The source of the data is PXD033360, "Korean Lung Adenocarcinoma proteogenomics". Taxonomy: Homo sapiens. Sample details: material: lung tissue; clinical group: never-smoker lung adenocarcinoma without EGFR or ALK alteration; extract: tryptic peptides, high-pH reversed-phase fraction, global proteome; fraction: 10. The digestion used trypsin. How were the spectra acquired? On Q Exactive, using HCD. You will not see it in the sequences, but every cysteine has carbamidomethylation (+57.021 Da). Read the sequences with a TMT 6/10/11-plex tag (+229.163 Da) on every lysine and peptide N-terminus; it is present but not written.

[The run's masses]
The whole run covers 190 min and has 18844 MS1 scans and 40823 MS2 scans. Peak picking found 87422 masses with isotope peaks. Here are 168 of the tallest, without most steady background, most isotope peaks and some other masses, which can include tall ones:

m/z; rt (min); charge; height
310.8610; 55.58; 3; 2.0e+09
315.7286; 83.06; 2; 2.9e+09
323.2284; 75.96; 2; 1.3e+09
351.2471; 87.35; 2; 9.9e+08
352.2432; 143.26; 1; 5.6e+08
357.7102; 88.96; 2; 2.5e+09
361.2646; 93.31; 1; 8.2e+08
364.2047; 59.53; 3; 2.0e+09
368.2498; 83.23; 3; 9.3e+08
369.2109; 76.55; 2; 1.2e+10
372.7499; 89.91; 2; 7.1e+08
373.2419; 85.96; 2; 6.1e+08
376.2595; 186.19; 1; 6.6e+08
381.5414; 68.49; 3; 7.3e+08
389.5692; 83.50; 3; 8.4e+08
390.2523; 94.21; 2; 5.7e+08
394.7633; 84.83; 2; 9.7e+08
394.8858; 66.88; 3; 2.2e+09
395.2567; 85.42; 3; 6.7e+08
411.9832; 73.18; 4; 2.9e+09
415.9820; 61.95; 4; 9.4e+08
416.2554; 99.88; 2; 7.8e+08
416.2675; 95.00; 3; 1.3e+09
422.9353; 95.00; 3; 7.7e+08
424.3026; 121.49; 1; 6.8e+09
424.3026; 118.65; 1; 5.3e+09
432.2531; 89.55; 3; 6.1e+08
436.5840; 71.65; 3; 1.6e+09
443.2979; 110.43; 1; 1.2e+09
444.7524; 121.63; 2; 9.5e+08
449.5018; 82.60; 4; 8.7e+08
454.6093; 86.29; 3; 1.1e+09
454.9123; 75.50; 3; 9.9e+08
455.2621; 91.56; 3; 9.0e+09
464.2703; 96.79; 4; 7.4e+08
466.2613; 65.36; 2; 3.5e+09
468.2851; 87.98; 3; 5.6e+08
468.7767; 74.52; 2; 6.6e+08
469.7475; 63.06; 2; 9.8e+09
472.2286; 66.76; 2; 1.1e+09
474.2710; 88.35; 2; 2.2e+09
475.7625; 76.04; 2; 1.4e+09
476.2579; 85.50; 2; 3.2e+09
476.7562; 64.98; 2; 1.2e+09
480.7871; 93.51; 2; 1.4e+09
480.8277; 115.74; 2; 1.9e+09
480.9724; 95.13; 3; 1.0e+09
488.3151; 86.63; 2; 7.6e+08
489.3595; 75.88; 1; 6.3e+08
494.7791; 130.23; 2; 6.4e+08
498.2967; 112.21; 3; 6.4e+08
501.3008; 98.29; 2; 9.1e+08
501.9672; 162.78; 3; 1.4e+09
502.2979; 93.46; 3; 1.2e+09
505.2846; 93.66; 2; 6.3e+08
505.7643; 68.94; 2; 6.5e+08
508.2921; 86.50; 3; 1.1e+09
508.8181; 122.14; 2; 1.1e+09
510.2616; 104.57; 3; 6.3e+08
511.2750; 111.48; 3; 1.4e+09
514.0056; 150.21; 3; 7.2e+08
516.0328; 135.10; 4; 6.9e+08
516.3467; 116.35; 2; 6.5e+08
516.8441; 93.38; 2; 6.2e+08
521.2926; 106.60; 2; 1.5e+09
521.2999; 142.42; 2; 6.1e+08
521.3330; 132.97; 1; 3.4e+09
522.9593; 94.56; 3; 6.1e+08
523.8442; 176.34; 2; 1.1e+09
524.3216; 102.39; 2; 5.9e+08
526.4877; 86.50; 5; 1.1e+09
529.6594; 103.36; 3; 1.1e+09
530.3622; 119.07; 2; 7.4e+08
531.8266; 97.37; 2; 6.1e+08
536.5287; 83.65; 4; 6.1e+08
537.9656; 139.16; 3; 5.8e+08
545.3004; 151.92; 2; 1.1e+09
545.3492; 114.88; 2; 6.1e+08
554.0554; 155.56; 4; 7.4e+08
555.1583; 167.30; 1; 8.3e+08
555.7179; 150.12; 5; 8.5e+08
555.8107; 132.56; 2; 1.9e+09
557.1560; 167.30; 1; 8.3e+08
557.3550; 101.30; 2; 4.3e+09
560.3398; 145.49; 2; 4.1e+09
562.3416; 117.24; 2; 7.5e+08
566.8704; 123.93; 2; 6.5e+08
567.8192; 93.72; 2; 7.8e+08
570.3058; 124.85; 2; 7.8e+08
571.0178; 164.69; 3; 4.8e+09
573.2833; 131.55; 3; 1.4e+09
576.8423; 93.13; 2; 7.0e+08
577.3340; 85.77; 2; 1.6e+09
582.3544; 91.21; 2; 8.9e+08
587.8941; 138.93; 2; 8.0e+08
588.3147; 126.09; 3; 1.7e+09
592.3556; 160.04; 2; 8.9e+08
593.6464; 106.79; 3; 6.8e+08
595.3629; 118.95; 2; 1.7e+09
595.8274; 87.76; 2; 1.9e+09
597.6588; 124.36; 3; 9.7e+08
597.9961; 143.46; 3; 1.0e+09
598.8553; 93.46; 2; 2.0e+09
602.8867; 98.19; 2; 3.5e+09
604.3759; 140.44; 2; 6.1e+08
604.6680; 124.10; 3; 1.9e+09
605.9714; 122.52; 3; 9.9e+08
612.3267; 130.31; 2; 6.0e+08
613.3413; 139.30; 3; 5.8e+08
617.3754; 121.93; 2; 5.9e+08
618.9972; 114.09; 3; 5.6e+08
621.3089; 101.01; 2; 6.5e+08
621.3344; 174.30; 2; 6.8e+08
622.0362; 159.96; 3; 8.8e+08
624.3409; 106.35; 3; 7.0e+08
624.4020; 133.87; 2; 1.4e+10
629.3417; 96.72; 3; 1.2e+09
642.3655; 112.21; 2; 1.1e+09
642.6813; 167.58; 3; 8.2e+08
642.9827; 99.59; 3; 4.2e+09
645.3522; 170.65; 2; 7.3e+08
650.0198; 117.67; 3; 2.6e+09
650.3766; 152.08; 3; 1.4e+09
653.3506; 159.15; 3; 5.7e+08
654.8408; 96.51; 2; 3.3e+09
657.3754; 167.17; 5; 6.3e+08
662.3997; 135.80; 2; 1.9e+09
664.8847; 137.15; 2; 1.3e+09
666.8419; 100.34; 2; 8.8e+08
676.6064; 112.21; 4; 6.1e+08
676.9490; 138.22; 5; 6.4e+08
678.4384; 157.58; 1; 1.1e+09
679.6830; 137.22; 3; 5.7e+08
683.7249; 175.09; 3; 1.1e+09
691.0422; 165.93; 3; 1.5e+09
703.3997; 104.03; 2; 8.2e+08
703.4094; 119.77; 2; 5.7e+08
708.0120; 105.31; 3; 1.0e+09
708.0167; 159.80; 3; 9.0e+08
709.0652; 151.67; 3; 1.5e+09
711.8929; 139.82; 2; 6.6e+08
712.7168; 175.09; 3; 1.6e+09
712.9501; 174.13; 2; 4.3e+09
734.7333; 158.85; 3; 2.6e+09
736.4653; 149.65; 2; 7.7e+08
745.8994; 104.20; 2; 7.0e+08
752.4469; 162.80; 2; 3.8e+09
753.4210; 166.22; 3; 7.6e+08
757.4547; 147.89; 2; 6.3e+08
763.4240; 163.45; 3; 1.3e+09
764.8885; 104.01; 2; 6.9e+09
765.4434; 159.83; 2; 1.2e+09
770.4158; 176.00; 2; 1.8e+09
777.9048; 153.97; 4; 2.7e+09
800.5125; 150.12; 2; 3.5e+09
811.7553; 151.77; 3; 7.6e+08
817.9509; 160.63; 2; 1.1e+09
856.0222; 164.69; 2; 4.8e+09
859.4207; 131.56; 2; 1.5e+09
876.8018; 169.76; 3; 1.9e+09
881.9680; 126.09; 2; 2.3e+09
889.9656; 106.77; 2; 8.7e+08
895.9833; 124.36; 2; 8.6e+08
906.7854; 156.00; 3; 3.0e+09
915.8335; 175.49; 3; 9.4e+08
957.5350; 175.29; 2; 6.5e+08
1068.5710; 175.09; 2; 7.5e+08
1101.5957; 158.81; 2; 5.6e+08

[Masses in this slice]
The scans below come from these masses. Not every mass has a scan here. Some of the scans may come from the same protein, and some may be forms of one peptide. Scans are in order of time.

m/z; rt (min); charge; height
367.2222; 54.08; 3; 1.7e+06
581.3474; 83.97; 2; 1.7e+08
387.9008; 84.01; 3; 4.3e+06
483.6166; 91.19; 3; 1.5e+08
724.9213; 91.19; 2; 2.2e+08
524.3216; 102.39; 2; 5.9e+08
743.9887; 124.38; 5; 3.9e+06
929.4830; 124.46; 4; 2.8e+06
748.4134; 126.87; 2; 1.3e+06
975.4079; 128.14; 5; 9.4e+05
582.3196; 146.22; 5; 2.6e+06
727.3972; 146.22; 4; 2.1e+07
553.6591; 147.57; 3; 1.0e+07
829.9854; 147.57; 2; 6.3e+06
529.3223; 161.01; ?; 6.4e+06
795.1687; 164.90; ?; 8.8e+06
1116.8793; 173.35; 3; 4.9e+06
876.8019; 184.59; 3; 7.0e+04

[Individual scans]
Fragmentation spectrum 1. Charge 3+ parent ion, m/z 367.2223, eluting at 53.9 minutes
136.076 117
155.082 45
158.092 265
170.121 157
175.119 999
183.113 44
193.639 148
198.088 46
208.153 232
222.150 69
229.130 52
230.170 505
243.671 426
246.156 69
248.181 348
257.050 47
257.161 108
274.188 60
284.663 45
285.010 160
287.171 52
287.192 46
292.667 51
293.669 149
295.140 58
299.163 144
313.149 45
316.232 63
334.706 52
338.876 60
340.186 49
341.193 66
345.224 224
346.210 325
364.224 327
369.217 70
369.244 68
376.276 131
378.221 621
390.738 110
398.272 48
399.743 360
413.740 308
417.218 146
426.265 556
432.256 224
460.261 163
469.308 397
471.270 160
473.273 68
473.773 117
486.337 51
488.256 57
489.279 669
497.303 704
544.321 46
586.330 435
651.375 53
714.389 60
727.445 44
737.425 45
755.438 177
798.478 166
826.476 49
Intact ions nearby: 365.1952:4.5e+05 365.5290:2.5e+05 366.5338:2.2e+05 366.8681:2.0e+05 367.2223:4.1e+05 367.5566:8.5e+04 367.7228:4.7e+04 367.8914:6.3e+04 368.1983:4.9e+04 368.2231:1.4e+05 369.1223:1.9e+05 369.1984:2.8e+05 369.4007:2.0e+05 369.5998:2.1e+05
Identified fragments:
175.119  y1
274.188  y2
345.224  y3
432.256  y4
489.279  y5
586.330  y6
293.669  y6^2
714.389  y8
193.639  b1^2
222.150  b2^2
334.706  b5^2
755.438  b6
378.221  b6^2
826.476  b7
413.740  b7^2
158.092  y1-17
257.161  y2-17
471.270  y5-18
284.663  y6-18^2
426.265  b2-17
497.303  b3-17
651.375  b5-17
737.425  b6-18
369.217  b6-18^2
486.337  a3
727.445  a6
798.478  a7
155.082  int. PG
313.149  int. APGS
230.170  tag ion
Candidate: RGAPGSAVR
Estimated confidence: 99%

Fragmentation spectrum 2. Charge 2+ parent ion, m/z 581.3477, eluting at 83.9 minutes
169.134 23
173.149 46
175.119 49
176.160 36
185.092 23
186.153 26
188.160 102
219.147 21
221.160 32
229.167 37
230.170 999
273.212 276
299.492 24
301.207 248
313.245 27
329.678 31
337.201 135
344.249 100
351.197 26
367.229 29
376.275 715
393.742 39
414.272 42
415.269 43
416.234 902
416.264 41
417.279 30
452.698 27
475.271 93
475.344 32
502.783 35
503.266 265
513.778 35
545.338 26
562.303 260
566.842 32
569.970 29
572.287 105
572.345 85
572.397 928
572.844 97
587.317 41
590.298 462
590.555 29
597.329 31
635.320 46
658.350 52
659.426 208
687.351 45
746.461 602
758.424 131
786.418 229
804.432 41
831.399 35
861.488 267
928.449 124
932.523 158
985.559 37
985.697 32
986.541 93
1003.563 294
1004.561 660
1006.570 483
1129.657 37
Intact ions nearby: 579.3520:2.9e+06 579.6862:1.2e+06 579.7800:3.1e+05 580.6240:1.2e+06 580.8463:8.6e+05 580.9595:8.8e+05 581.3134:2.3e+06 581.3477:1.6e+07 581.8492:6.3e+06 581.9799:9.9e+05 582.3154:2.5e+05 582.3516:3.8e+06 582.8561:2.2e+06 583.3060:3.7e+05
Identified fragments:
376.275  y1
475.344  y2
572.397  y3
659.426  y4
746.461  y5
861.488  y6
301.207  b1
416.234  b2
503.266  b3
590.298  b4
687.351  b5
786.418  b6
572.287  b4-18
273.212  a1
475.271  a3
562.303  a4
758.424  a6
572.345  precursor-18^2
185.092  int. SP
230.170  tag ion
572.844  precursor-18^2 13C
Candidate: ADSSPVK
Estimated confidence: 99%

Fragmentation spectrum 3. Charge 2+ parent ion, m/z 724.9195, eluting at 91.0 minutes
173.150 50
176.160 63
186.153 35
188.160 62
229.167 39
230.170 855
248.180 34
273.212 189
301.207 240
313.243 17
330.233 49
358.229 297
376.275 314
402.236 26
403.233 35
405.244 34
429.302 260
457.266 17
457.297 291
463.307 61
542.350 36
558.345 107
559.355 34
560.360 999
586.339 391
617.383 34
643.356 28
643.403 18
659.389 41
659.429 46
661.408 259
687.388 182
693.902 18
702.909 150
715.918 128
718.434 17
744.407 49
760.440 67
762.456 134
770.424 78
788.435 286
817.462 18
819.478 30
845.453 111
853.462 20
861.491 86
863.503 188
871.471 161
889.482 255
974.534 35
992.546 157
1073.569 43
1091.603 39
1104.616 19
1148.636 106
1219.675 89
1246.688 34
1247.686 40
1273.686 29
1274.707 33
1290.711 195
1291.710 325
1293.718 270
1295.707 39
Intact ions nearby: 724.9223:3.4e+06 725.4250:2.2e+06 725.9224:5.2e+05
Identified fragments:
376.275  y1
463.307  y2
560.360  y3
661.408  y4
762.456  y5
863.503  y6
992.546  y7
1148.636  y9
301.207  b1
358.229  b2
457.297  b3
586.339  b4
687.388  b5
788.435  b6
889.482  b7
1073.569  b9
542.350  y3-18
643.403  y4-18
974.534  y7-18
770.424  b6-18
871.471  b7-18
273.212  a1
330.233  a2
429.302  a3
558.345  a4
659.389  a5
760.440  a6
861.491  a7
715.918  precursor-18^2
230.170  tag ion
Candidate: AGVETTTPSK
Estimated confidence: 99%

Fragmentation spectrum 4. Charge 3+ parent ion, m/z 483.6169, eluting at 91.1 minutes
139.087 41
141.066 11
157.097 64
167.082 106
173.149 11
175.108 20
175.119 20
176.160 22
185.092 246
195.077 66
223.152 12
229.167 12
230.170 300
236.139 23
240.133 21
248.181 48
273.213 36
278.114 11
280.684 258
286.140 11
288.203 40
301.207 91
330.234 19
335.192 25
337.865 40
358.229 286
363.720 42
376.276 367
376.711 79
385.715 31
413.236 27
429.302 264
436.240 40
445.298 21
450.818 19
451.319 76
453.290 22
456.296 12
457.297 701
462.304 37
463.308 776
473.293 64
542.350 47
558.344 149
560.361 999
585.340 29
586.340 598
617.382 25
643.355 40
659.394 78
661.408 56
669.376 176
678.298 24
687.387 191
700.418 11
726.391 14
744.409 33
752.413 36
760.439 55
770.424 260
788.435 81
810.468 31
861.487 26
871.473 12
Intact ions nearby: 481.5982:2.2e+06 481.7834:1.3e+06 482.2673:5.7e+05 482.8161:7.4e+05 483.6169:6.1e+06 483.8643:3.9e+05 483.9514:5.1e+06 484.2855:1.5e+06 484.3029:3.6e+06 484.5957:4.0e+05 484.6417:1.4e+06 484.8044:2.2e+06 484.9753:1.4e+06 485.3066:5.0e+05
Same neutral mass as scan 3, in a different charge state and at about the same time. Recurring here: scan 3's b3, b4, b5, b6, y1, y2, y3 and y4.
Identified fragments:
376.276  y1
463.308  y2
560.361  y3
280.684  y3^2
661.408  y4
301.207  b1
358.229  b2
457.297  b3
586.340  b4
687.387  b5
788.435  b6
445.298  y2-18
223.152  y2-18^2
542.350  y3-18
669.376  b5-18
770.424  b6-18
871.473  b7-18
273.213  a1
330.234  a2
429.302  a3
558.344  a4
659.394  a5
760.439  a6
157.097  int. GV
167.082  int. PS-18
185.092  int. PS
286.140  int. GVE
230.170  tag ion
Candidate: AGVETTTPSK
Estimated confidence: 99%

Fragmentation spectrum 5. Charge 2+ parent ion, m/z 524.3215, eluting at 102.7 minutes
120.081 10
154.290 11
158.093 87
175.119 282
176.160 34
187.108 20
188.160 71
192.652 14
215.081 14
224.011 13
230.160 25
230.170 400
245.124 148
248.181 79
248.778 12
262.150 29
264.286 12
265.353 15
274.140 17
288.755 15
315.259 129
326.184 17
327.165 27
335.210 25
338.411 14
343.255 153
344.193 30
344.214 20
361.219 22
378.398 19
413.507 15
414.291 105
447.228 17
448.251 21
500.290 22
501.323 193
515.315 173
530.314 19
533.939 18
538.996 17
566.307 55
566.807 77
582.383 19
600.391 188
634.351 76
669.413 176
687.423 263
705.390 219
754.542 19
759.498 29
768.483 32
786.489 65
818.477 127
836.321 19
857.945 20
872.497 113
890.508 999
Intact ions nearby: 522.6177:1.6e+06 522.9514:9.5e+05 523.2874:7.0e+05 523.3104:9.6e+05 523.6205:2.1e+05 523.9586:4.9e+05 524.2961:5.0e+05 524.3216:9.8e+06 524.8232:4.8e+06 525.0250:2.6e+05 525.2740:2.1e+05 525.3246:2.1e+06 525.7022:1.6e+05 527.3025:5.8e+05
Identified fragments:
175.119  y1
262.150  y2
361.219  y3
448.251  y4
634.351  y6
705.390  y7
343.255  b1
414.291  b2
501.323  b3
600.391  b4
687.423  b5
786.489  b6
158.093  y1-17
245.124  y2-17
344.193  y3-17
582.383  b4-18
669.413  b5-18
768.483  b6-18
315.259  a1
515.315  precursor-18^2
187.108  int. SV
274.140  int. SVS
230.170  tag ion
Candidate: LASVSVSR
Estimated confidence: 99%

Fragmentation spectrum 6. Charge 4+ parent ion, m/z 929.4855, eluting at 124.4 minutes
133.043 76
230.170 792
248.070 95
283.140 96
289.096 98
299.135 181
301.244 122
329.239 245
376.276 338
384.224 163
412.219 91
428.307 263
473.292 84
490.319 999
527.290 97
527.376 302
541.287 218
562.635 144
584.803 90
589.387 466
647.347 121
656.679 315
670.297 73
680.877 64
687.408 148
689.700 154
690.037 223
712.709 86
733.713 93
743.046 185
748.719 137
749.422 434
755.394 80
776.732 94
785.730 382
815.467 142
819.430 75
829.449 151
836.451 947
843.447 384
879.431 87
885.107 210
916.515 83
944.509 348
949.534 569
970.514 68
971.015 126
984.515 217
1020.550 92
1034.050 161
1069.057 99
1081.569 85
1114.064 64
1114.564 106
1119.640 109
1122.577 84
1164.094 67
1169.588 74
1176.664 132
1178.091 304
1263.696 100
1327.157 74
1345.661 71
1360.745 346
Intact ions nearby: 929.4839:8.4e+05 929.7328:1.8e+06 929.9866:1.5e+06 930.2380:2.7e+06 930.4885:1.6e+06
Identified fragments:
376.276  y1
490.319  y2
589.387  y3
749.422  y4
836.451  y5
949.534  y6
1119.640  y8
1176.664  y9
1263.696  y10
1360.745  y11
680.877  y11^2
329.239  b1
428.307  b2
527.376  b3
687.408  b4
815.467  b5
944.509  b6
1081.569  b7
541.287  b7^2
584.803  b8^2
843.447  b10^2
562.635  b10^3
984.515  b13^2
656.679  b13^3
1034.050  b14^2
689.700  b14^3
1114.064  b15^2
743.046  b15^3
1178.091  b16^2
785.730  b16^3
1327.157  b20^2
885.107  b20^3
473.292  y2-17
819.430  y5-17
1169.588  b16-17^2
301.244  a1
916.515  a6
248.070  int. SC
283.140  int. PGQ
289.096  int. CQ
299.135  int. PSGG
412.219  int. PSGGI
670.297  int. PGQVCQ
133.043  immonium C(cam)
230.170  tag ion
690.037  b14^3 13C
1114.564  b15^2 13C
Candidate: VVVCQEHSCKPGQVCQPSGGILSCVNK
Estimated confidence: 99%

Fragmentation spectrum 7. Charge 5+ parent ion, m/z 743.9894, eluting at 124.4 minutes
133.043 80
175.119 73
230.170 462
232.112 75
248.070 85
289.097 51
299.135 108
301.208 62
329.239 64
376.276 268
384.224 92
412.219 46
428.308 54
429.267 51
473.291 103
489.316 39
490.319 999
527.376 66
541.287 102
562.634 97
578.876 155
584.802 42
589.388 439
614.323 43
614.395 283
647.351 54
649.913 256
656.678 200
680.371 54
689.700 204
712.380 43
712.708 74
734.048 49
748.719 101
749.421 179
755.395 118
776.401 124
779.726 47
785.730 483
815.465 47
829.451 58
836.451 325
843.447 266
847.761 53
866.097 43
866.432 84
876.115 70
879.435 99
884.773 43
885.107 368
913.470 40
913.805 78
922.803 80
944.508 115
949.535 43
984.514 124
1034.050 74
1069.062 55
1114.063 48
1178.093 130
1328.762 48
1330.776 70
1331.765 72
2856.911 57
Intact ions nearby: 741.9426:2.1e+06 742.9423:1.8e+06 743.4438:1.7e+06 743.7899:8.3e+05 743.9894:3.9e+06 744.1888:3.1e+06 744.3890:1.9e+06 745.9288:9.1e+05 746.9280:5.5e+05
Identified fragments:
376.276  y1
490.319  y2
589.388  y3
749.421  y4
836.451  y5
949.535  y6
329.239  b1
428.308  b2
527.376  b3
815.465  b5
944.508  b6
541.287  b7^2
584.802  b8^2
843.447  b10^2
562.634  b10^3
984.514  b13^2
656.678  b13^3
1034.050  b14^2
689.700  b14^3
1114.063  b15^2
1178.093  b16^2
785.730  b16^3
866.097  b19^3
885.107  b20^3
922.803  b21^3
473.291  y2-17
248.070  int. SC
289.097  int. CQ
299.135  int. PSGG
412.219  int. PSGGI
133.043  immonium C(cam)
230.170  tag ion
866.432  b19^3 13C
Candidate: VVVCQEHSCKPGQVCQPSGGILSCVNK via the M+1 peak
Estimated confidence: 99%

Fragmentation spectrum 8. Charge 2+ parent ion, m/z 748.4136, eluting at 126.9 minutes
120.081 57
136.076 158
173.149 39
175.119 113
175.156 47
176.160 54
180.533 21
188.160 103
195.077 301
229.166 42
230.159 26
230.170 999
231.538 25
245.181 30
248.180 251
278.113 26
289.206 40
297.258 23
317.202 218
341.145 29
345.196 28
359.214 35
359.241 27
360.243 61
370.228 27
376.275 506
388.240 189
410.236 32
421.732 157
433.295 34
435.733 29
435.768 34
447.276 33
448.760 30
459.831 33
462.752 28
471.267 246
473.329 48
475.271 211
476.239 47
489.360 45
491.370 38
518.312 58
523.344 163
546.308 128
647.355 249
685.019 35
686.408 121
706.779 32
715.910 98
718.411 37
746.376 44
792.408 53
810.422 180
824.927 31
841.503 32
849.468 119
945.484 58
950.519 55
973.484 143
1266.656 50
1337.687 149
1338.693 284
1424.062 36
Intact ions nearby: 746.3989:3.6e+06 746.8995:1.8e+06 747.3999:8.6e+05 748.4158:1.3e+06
Identified fragments:
376.275  y1
523.344  y2
686.408  y3
849.468  y4
950.519  y5
317.202  b1
388.240  b2
475.271  b3
546.308  b4
647.355  b5
810.422  b6
973.484  b7
370.228  b2-18
792.408  b6-18
289.206  a1
360.243  a2
447.276  a3
518.312  a4
945.484  a7
120.081  immonium F
136.076  immonium Y
230.170  tag ion
Candidate: SASATYYFK
Estimated confidence: 99%

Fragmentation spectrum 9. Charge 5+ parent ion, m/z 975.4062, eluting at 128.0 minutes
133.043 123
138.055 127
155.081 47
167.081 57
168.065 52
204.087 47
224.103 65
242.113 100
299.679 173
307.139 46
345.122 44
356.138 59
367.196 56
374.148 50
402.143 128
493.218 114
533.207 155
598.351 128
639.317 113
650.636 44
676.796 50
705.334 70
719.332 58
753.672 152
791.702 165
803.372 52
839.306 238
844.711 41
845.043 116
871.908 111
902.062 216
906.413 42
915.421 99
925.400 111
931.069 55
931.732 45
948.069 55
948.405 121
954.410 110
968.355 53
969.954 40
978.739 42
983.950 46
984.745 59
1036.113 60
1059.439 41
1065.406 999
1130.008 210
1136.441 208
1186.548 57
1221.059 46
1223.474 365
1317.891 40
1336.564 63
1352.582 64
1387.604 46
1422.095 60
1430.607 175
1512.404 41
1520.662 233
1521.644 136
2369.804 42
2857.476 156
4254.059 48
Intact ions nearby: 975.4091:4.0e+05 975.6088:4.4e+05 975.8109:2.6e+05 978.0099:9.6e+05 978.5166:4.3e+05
Identified fragments:
493.218  y4
839.306  y7
968.355  y8
1065.406  y9
533.207  y9^2
1136.441  y10
1223.474  y11
1336.564  y12
598.351  b3
299.679  b3^2
639.317  b8^2
719.332  b9^2
803.372  b11^2
871.908  b12^2
915.421  b13^2
983.950  b14^2
1130.008  b16^2
753.672  b16^3
1186.548  b17^2
844.711  b18^3
1352.582  b20^2
902.062  b20^3
931.069  b21^3
906.413  b13-18^2
155.081  int. PG
224.103  int. PGS-18
242.113  int. PGS
345.122  int. SCP
402.143  int. SCPG
133.043  immonium C(cam)
845.043  b18^3 13C
Candidate: RPDFCPFQCPAHSHYELCGDSCPGSCPSLSAPEGCESACR via the M+1 peak
Estimated confidence: 99%

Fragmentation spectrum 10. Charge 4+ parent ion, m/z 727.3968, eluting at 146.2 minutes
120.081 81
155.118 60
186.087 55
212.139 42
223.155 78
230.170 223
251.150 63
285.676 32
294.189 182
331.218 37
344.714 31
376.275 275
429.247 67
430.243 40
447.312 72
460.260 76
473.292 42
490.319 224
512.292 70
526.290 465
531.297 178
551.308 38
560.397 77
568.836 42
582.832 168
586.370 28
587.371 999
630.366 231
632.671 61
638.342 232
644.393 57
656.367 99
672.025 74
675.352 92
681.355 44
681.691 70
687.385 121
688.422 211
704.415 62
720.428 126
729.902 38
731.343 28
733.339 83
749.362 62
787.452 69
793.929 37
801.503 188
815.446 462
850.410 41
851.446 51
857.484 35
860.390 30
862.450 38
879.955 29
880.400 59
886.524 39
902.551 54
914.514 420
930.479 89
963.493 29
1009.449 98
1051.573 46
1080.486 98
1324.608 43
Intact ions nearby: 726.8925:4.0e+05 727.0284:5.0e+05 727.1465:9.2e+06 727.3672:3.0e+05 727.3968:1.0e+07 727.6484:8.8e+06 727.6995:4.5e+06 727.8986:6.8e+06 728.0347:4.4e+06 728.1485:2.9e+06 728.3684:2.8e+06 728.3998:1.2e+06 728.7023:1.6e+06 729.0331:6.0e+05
Identified fragments:
376.275  y1
490.319  y2
587.371  y3
294.189  y3^2
688.422  y4
344.714  y4^2
801.503  y5
902.551  y6
331.218  b1
460.260  b2
531.297  b3
630.366  b4
687.385  b5
815.446  b6
914.514  b7
1051.573  b8
526.290  b8^2
582.832  b9^2
656.367  b10^2
729.902  b11^2
793.929  b12^2
851.446  b13^2
879.955  b14^2
473.292  y2-17
285.676  y3-17^2
787.452  a6
886.524  a7
186.087  int. GQ
223.155  int. HI-28
251.150  int. HI
120.081  immonium F
230.170  tag ion
Candidate: TEAVGQVHIFFQDGM(ox)VTLTPNK
Estimated confidence: 90%
Probable co-eluting peptide: EMENFEAPFHCLAK, 3+, precursor 727.70. Ions: y2 447.312, y3 560.397, y4 720.428, b4 733.339, y5 857.484, b6 1009.449, b7 1080.486, b9 1324.608

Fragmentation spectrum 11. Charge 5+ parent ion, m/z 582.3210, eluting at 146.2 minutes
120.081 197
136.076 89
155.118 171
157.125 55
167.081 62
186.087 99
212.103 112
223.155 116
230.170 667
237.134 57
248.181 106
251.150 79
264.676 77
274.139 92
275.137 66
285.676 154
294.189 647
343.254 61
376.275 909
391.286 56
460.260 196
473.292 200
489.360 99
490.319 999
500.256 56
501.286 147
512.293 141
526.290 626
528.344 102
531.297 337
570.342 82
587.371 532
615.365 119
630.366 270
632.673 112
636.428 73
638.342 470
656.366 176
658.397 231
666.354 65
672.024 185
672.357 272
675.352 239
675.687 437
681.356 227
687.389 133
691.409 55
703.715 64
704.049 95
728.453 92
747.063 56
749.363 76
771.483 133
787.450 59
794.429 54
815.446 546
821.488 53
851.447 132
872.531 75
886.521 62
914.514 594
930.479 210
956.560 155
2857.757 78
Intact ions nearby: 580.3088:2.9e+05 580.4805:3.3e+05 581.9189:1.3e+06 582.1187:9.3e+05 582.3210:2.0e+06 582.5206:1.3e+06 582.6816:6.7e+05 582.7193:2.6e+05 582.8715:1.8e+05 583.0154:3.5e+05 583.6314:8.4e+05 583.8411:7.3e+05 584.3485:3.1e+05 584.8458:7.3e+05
Identified fragments:
376.275  y1
490.319  y2
587.371  y3
294.189  y3^2
460.260  b2
531.297  b3
630.366  b4
687.389  b5
815.446  b6
914.514  b7
526.290  b8^2
656.366  b10^2
851.447  b13^2
473.292  y2-17
570.342  y3-17
285.676  y3-17^2
787.450  a6
886.521  a7
186.087  int. GQ
212.103  int. PN
223.155  int. HI-28
237.134  int. VH
251.150  int. HI
120.081  immonium F
230.170  tag ion
Candidate: TEAVGQVHIFFQDGM(ox)VTLTPNK via the M+1 peak
Estimated confidence: 90%

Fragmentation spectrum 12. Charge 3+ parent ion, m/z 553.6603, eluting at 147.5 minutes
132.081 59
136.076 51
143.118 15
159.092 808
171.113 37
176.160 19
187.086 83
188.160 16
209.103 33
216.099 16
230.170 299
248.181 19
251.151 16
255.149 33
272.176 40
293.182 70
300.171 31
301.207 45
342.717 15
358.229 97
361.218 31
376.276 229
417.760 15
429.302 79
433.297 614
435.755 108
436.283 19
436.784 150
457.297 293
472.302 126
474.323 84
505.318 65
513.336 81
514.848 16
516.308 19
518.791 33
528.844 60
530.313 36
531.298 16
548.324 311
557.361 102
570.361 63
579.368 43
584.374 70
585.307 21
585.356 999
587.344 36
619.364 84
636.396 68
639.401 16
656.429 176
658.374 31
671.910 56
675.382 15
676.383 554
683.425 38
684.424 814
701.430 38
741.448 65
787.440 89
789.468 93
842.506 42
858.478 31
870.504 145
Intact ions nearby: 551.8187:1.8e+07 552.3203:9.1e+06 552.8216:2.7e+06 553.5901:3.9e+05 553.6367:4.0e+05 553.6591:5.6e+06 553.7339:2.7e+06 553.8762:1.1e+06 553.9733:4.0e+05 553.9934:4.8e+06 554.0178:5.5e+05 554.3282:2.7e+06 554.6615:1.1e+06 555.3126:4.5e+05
Identified fragments:
376.276  y1
433.297  y2
548.324  y3
619.364  y4
676.383  y5
789.468  y6
301.207  b1
358.229  b2
457.297  b3
585.356  b4
684.424  b5
870.504  b6
530.313  y3-18
531.298  y3-17
429.302  a3
557.361  a4
656.429  a5
842.506  a6
143.118  int. LG-28
171.113  int. LG
272.176  int. WL-28
300.171  int. WL
159.092  immonium W
230.170  tag ion
Candidate: AGVQVWLGAN(deam)GK
Estimated confidence: 99%

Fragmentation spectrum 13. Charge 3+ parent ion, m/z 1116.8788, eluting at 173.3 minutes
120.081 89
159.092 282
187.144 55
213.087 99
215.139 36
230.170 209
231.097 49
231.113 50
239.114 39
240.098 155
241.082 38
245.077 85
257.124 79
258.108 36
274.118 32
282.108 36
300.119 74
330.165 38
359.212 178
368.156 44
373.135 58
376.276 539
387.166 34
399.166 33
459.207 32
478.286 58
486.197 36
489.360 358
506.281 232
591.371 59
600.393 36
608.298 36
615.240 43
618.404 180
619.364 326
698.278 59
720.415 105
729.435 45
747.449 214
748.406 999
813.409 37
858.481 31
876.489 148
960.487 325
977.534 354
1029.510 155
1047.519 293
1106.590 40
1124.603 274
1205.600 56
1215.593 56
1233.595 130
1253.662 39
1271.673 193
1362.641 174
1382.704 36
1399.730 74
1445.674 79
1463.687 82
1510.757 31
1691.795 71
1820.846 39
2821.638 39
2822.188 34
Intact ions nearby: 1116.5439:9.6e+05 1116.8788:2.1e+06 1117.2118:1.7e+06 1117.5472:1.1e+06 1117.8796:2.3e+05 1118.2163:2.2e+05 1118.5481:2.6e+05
Identified fragments:
376.276  y1
489.360  y2
618.404  y3
747.449  y4
876.489  y5
977.534  y6
1124.603  y7
1271.673  y8
1399.730  y9
359.212  b1
506.281  b2
619.364  b3
748.406  b4
960.487  b6
1047.519  b7
1233.595  b8
1362.641  b9
1463.687  b10
1691.795  b12
1820.846  b13
600.393  y3-18
729.435  y4-18
858.481  y5-18
1106.590  y7-18
1253.662  y8-18
1382.704  y9-17
1510.757  y10-17
1029.510  b7-18
1215.593  b8-18
1445.674  b10-18
478.286  a2
591.371  a3
720.415  a4
1205.600  a8
187.144  int. TL-28
213.087  int. PD
215.139  int. TL
231.097  int. ET
245.077  int. DQ(deam)
257.124  int. QQ
258.108  int. Q(deam)Q
274.118  int. SW
282.108  int. PDS-18
300.119  int. PDS
330.165  int. TLD
373.135  int. DQ(deam)Q
459.207  int. ETLD
486.197  int. PDSW
615.240  int. PDSWE
120.081  immonium F
159.092  immonium W
230.170  tag ion
Candidate: EFLEPDSWETLDQ(deam)QQFFTEEELK via the M+1 peak
Estimated confidence: 80%
Next best: EFLEPDSWETLDQQ(deam)QFFTEEELK via the M+1 peak (confidence 5%)

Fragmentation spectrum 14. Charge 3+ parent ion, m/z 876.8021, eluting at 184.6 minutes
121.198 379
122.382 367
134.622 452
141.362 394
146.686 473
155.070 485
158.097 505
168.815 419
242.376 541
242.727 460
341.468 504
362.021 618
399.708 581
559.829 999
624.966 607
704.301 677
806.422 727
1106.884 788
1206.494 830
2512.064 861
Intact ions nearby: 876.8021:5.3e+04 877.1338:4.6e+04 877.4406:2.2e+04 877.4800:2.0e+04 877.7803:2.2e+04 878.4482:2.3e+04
Identified fragments: no ion series assigned
Candidate: not identified

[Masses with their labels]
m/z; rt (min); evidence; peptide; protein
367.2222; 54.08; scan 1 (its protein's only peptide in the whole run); RGAPGSAVR; PI4K2B (rests on one peptide)
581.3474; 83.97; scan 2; ADSSPVK; IGLC2 (or a close relative)
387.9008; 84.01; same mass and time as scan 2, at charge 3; ADSSPVK; IGLC2 (or a close relative)
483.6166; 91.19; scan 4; AGVETTTPSK; IGLC2 (or a close relative)
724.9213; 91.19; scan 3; AGVETTTPSK; IGLC2 (or a close relative)
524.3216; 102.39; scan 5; LASVSVSR; FCGBP
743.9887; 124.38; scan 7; VVVCQEHSCKPGQVCQPSGGILSCVNK via the M+1 peak; FCGBP
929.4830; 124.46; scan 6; VVVCQEHSCKPGQVCQPSGGILSCVNK; FCGBP
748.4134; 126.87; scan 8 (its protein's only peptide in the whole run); SASATYYFK; PLA2G7 (rests on one peptide)
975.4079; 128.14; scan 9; RPDFCPFQCPAHSHYELCGDSCPGSCPSLSAPEGCESACR via the M+1 peak; FCGBP
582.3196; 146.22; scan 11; TEAVGQVHIFFQDGM(ox)VTLTPNK via the M+1 peak; FCGBP
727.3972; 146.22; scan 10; TEAVGQVHIFFQDGM(ox)VTLTPNK; FCGBP
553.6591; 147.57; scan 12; AGVQVWLGAN(deam)GK; FCGBP
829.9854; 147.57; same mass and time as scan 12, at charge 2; AGVQVWLGAN(deam)GK; FCGBP
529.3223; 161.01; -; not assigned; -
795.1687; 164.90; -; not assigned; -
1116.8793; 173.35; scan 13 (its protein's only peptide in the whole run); EFLEPDSWETLDQ(deam)QQFFTEEELK via the M+1 peak (uncertain); NUCB2 (rests on one peptide)
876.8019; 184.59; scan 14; not assigned; -

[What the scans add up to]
- Scans 2, 3 and 4: 2 peptides of Immunoglobulin lambda constant 2 (IGLC2, P0DOY2). These scans cover residues 44-60 of its 106 residues. Each could also come from a close relative.
- Scans 5, 6, 7, 9, 10, 11 and 12: 5 peptides of IgGFc-binding protein (FCGBP, Q9Y6R7). These scans cover residues 2329-2368, 2817-2843, 5288-5309, 5325-5332 and 5344-5355 of its 5405 residues.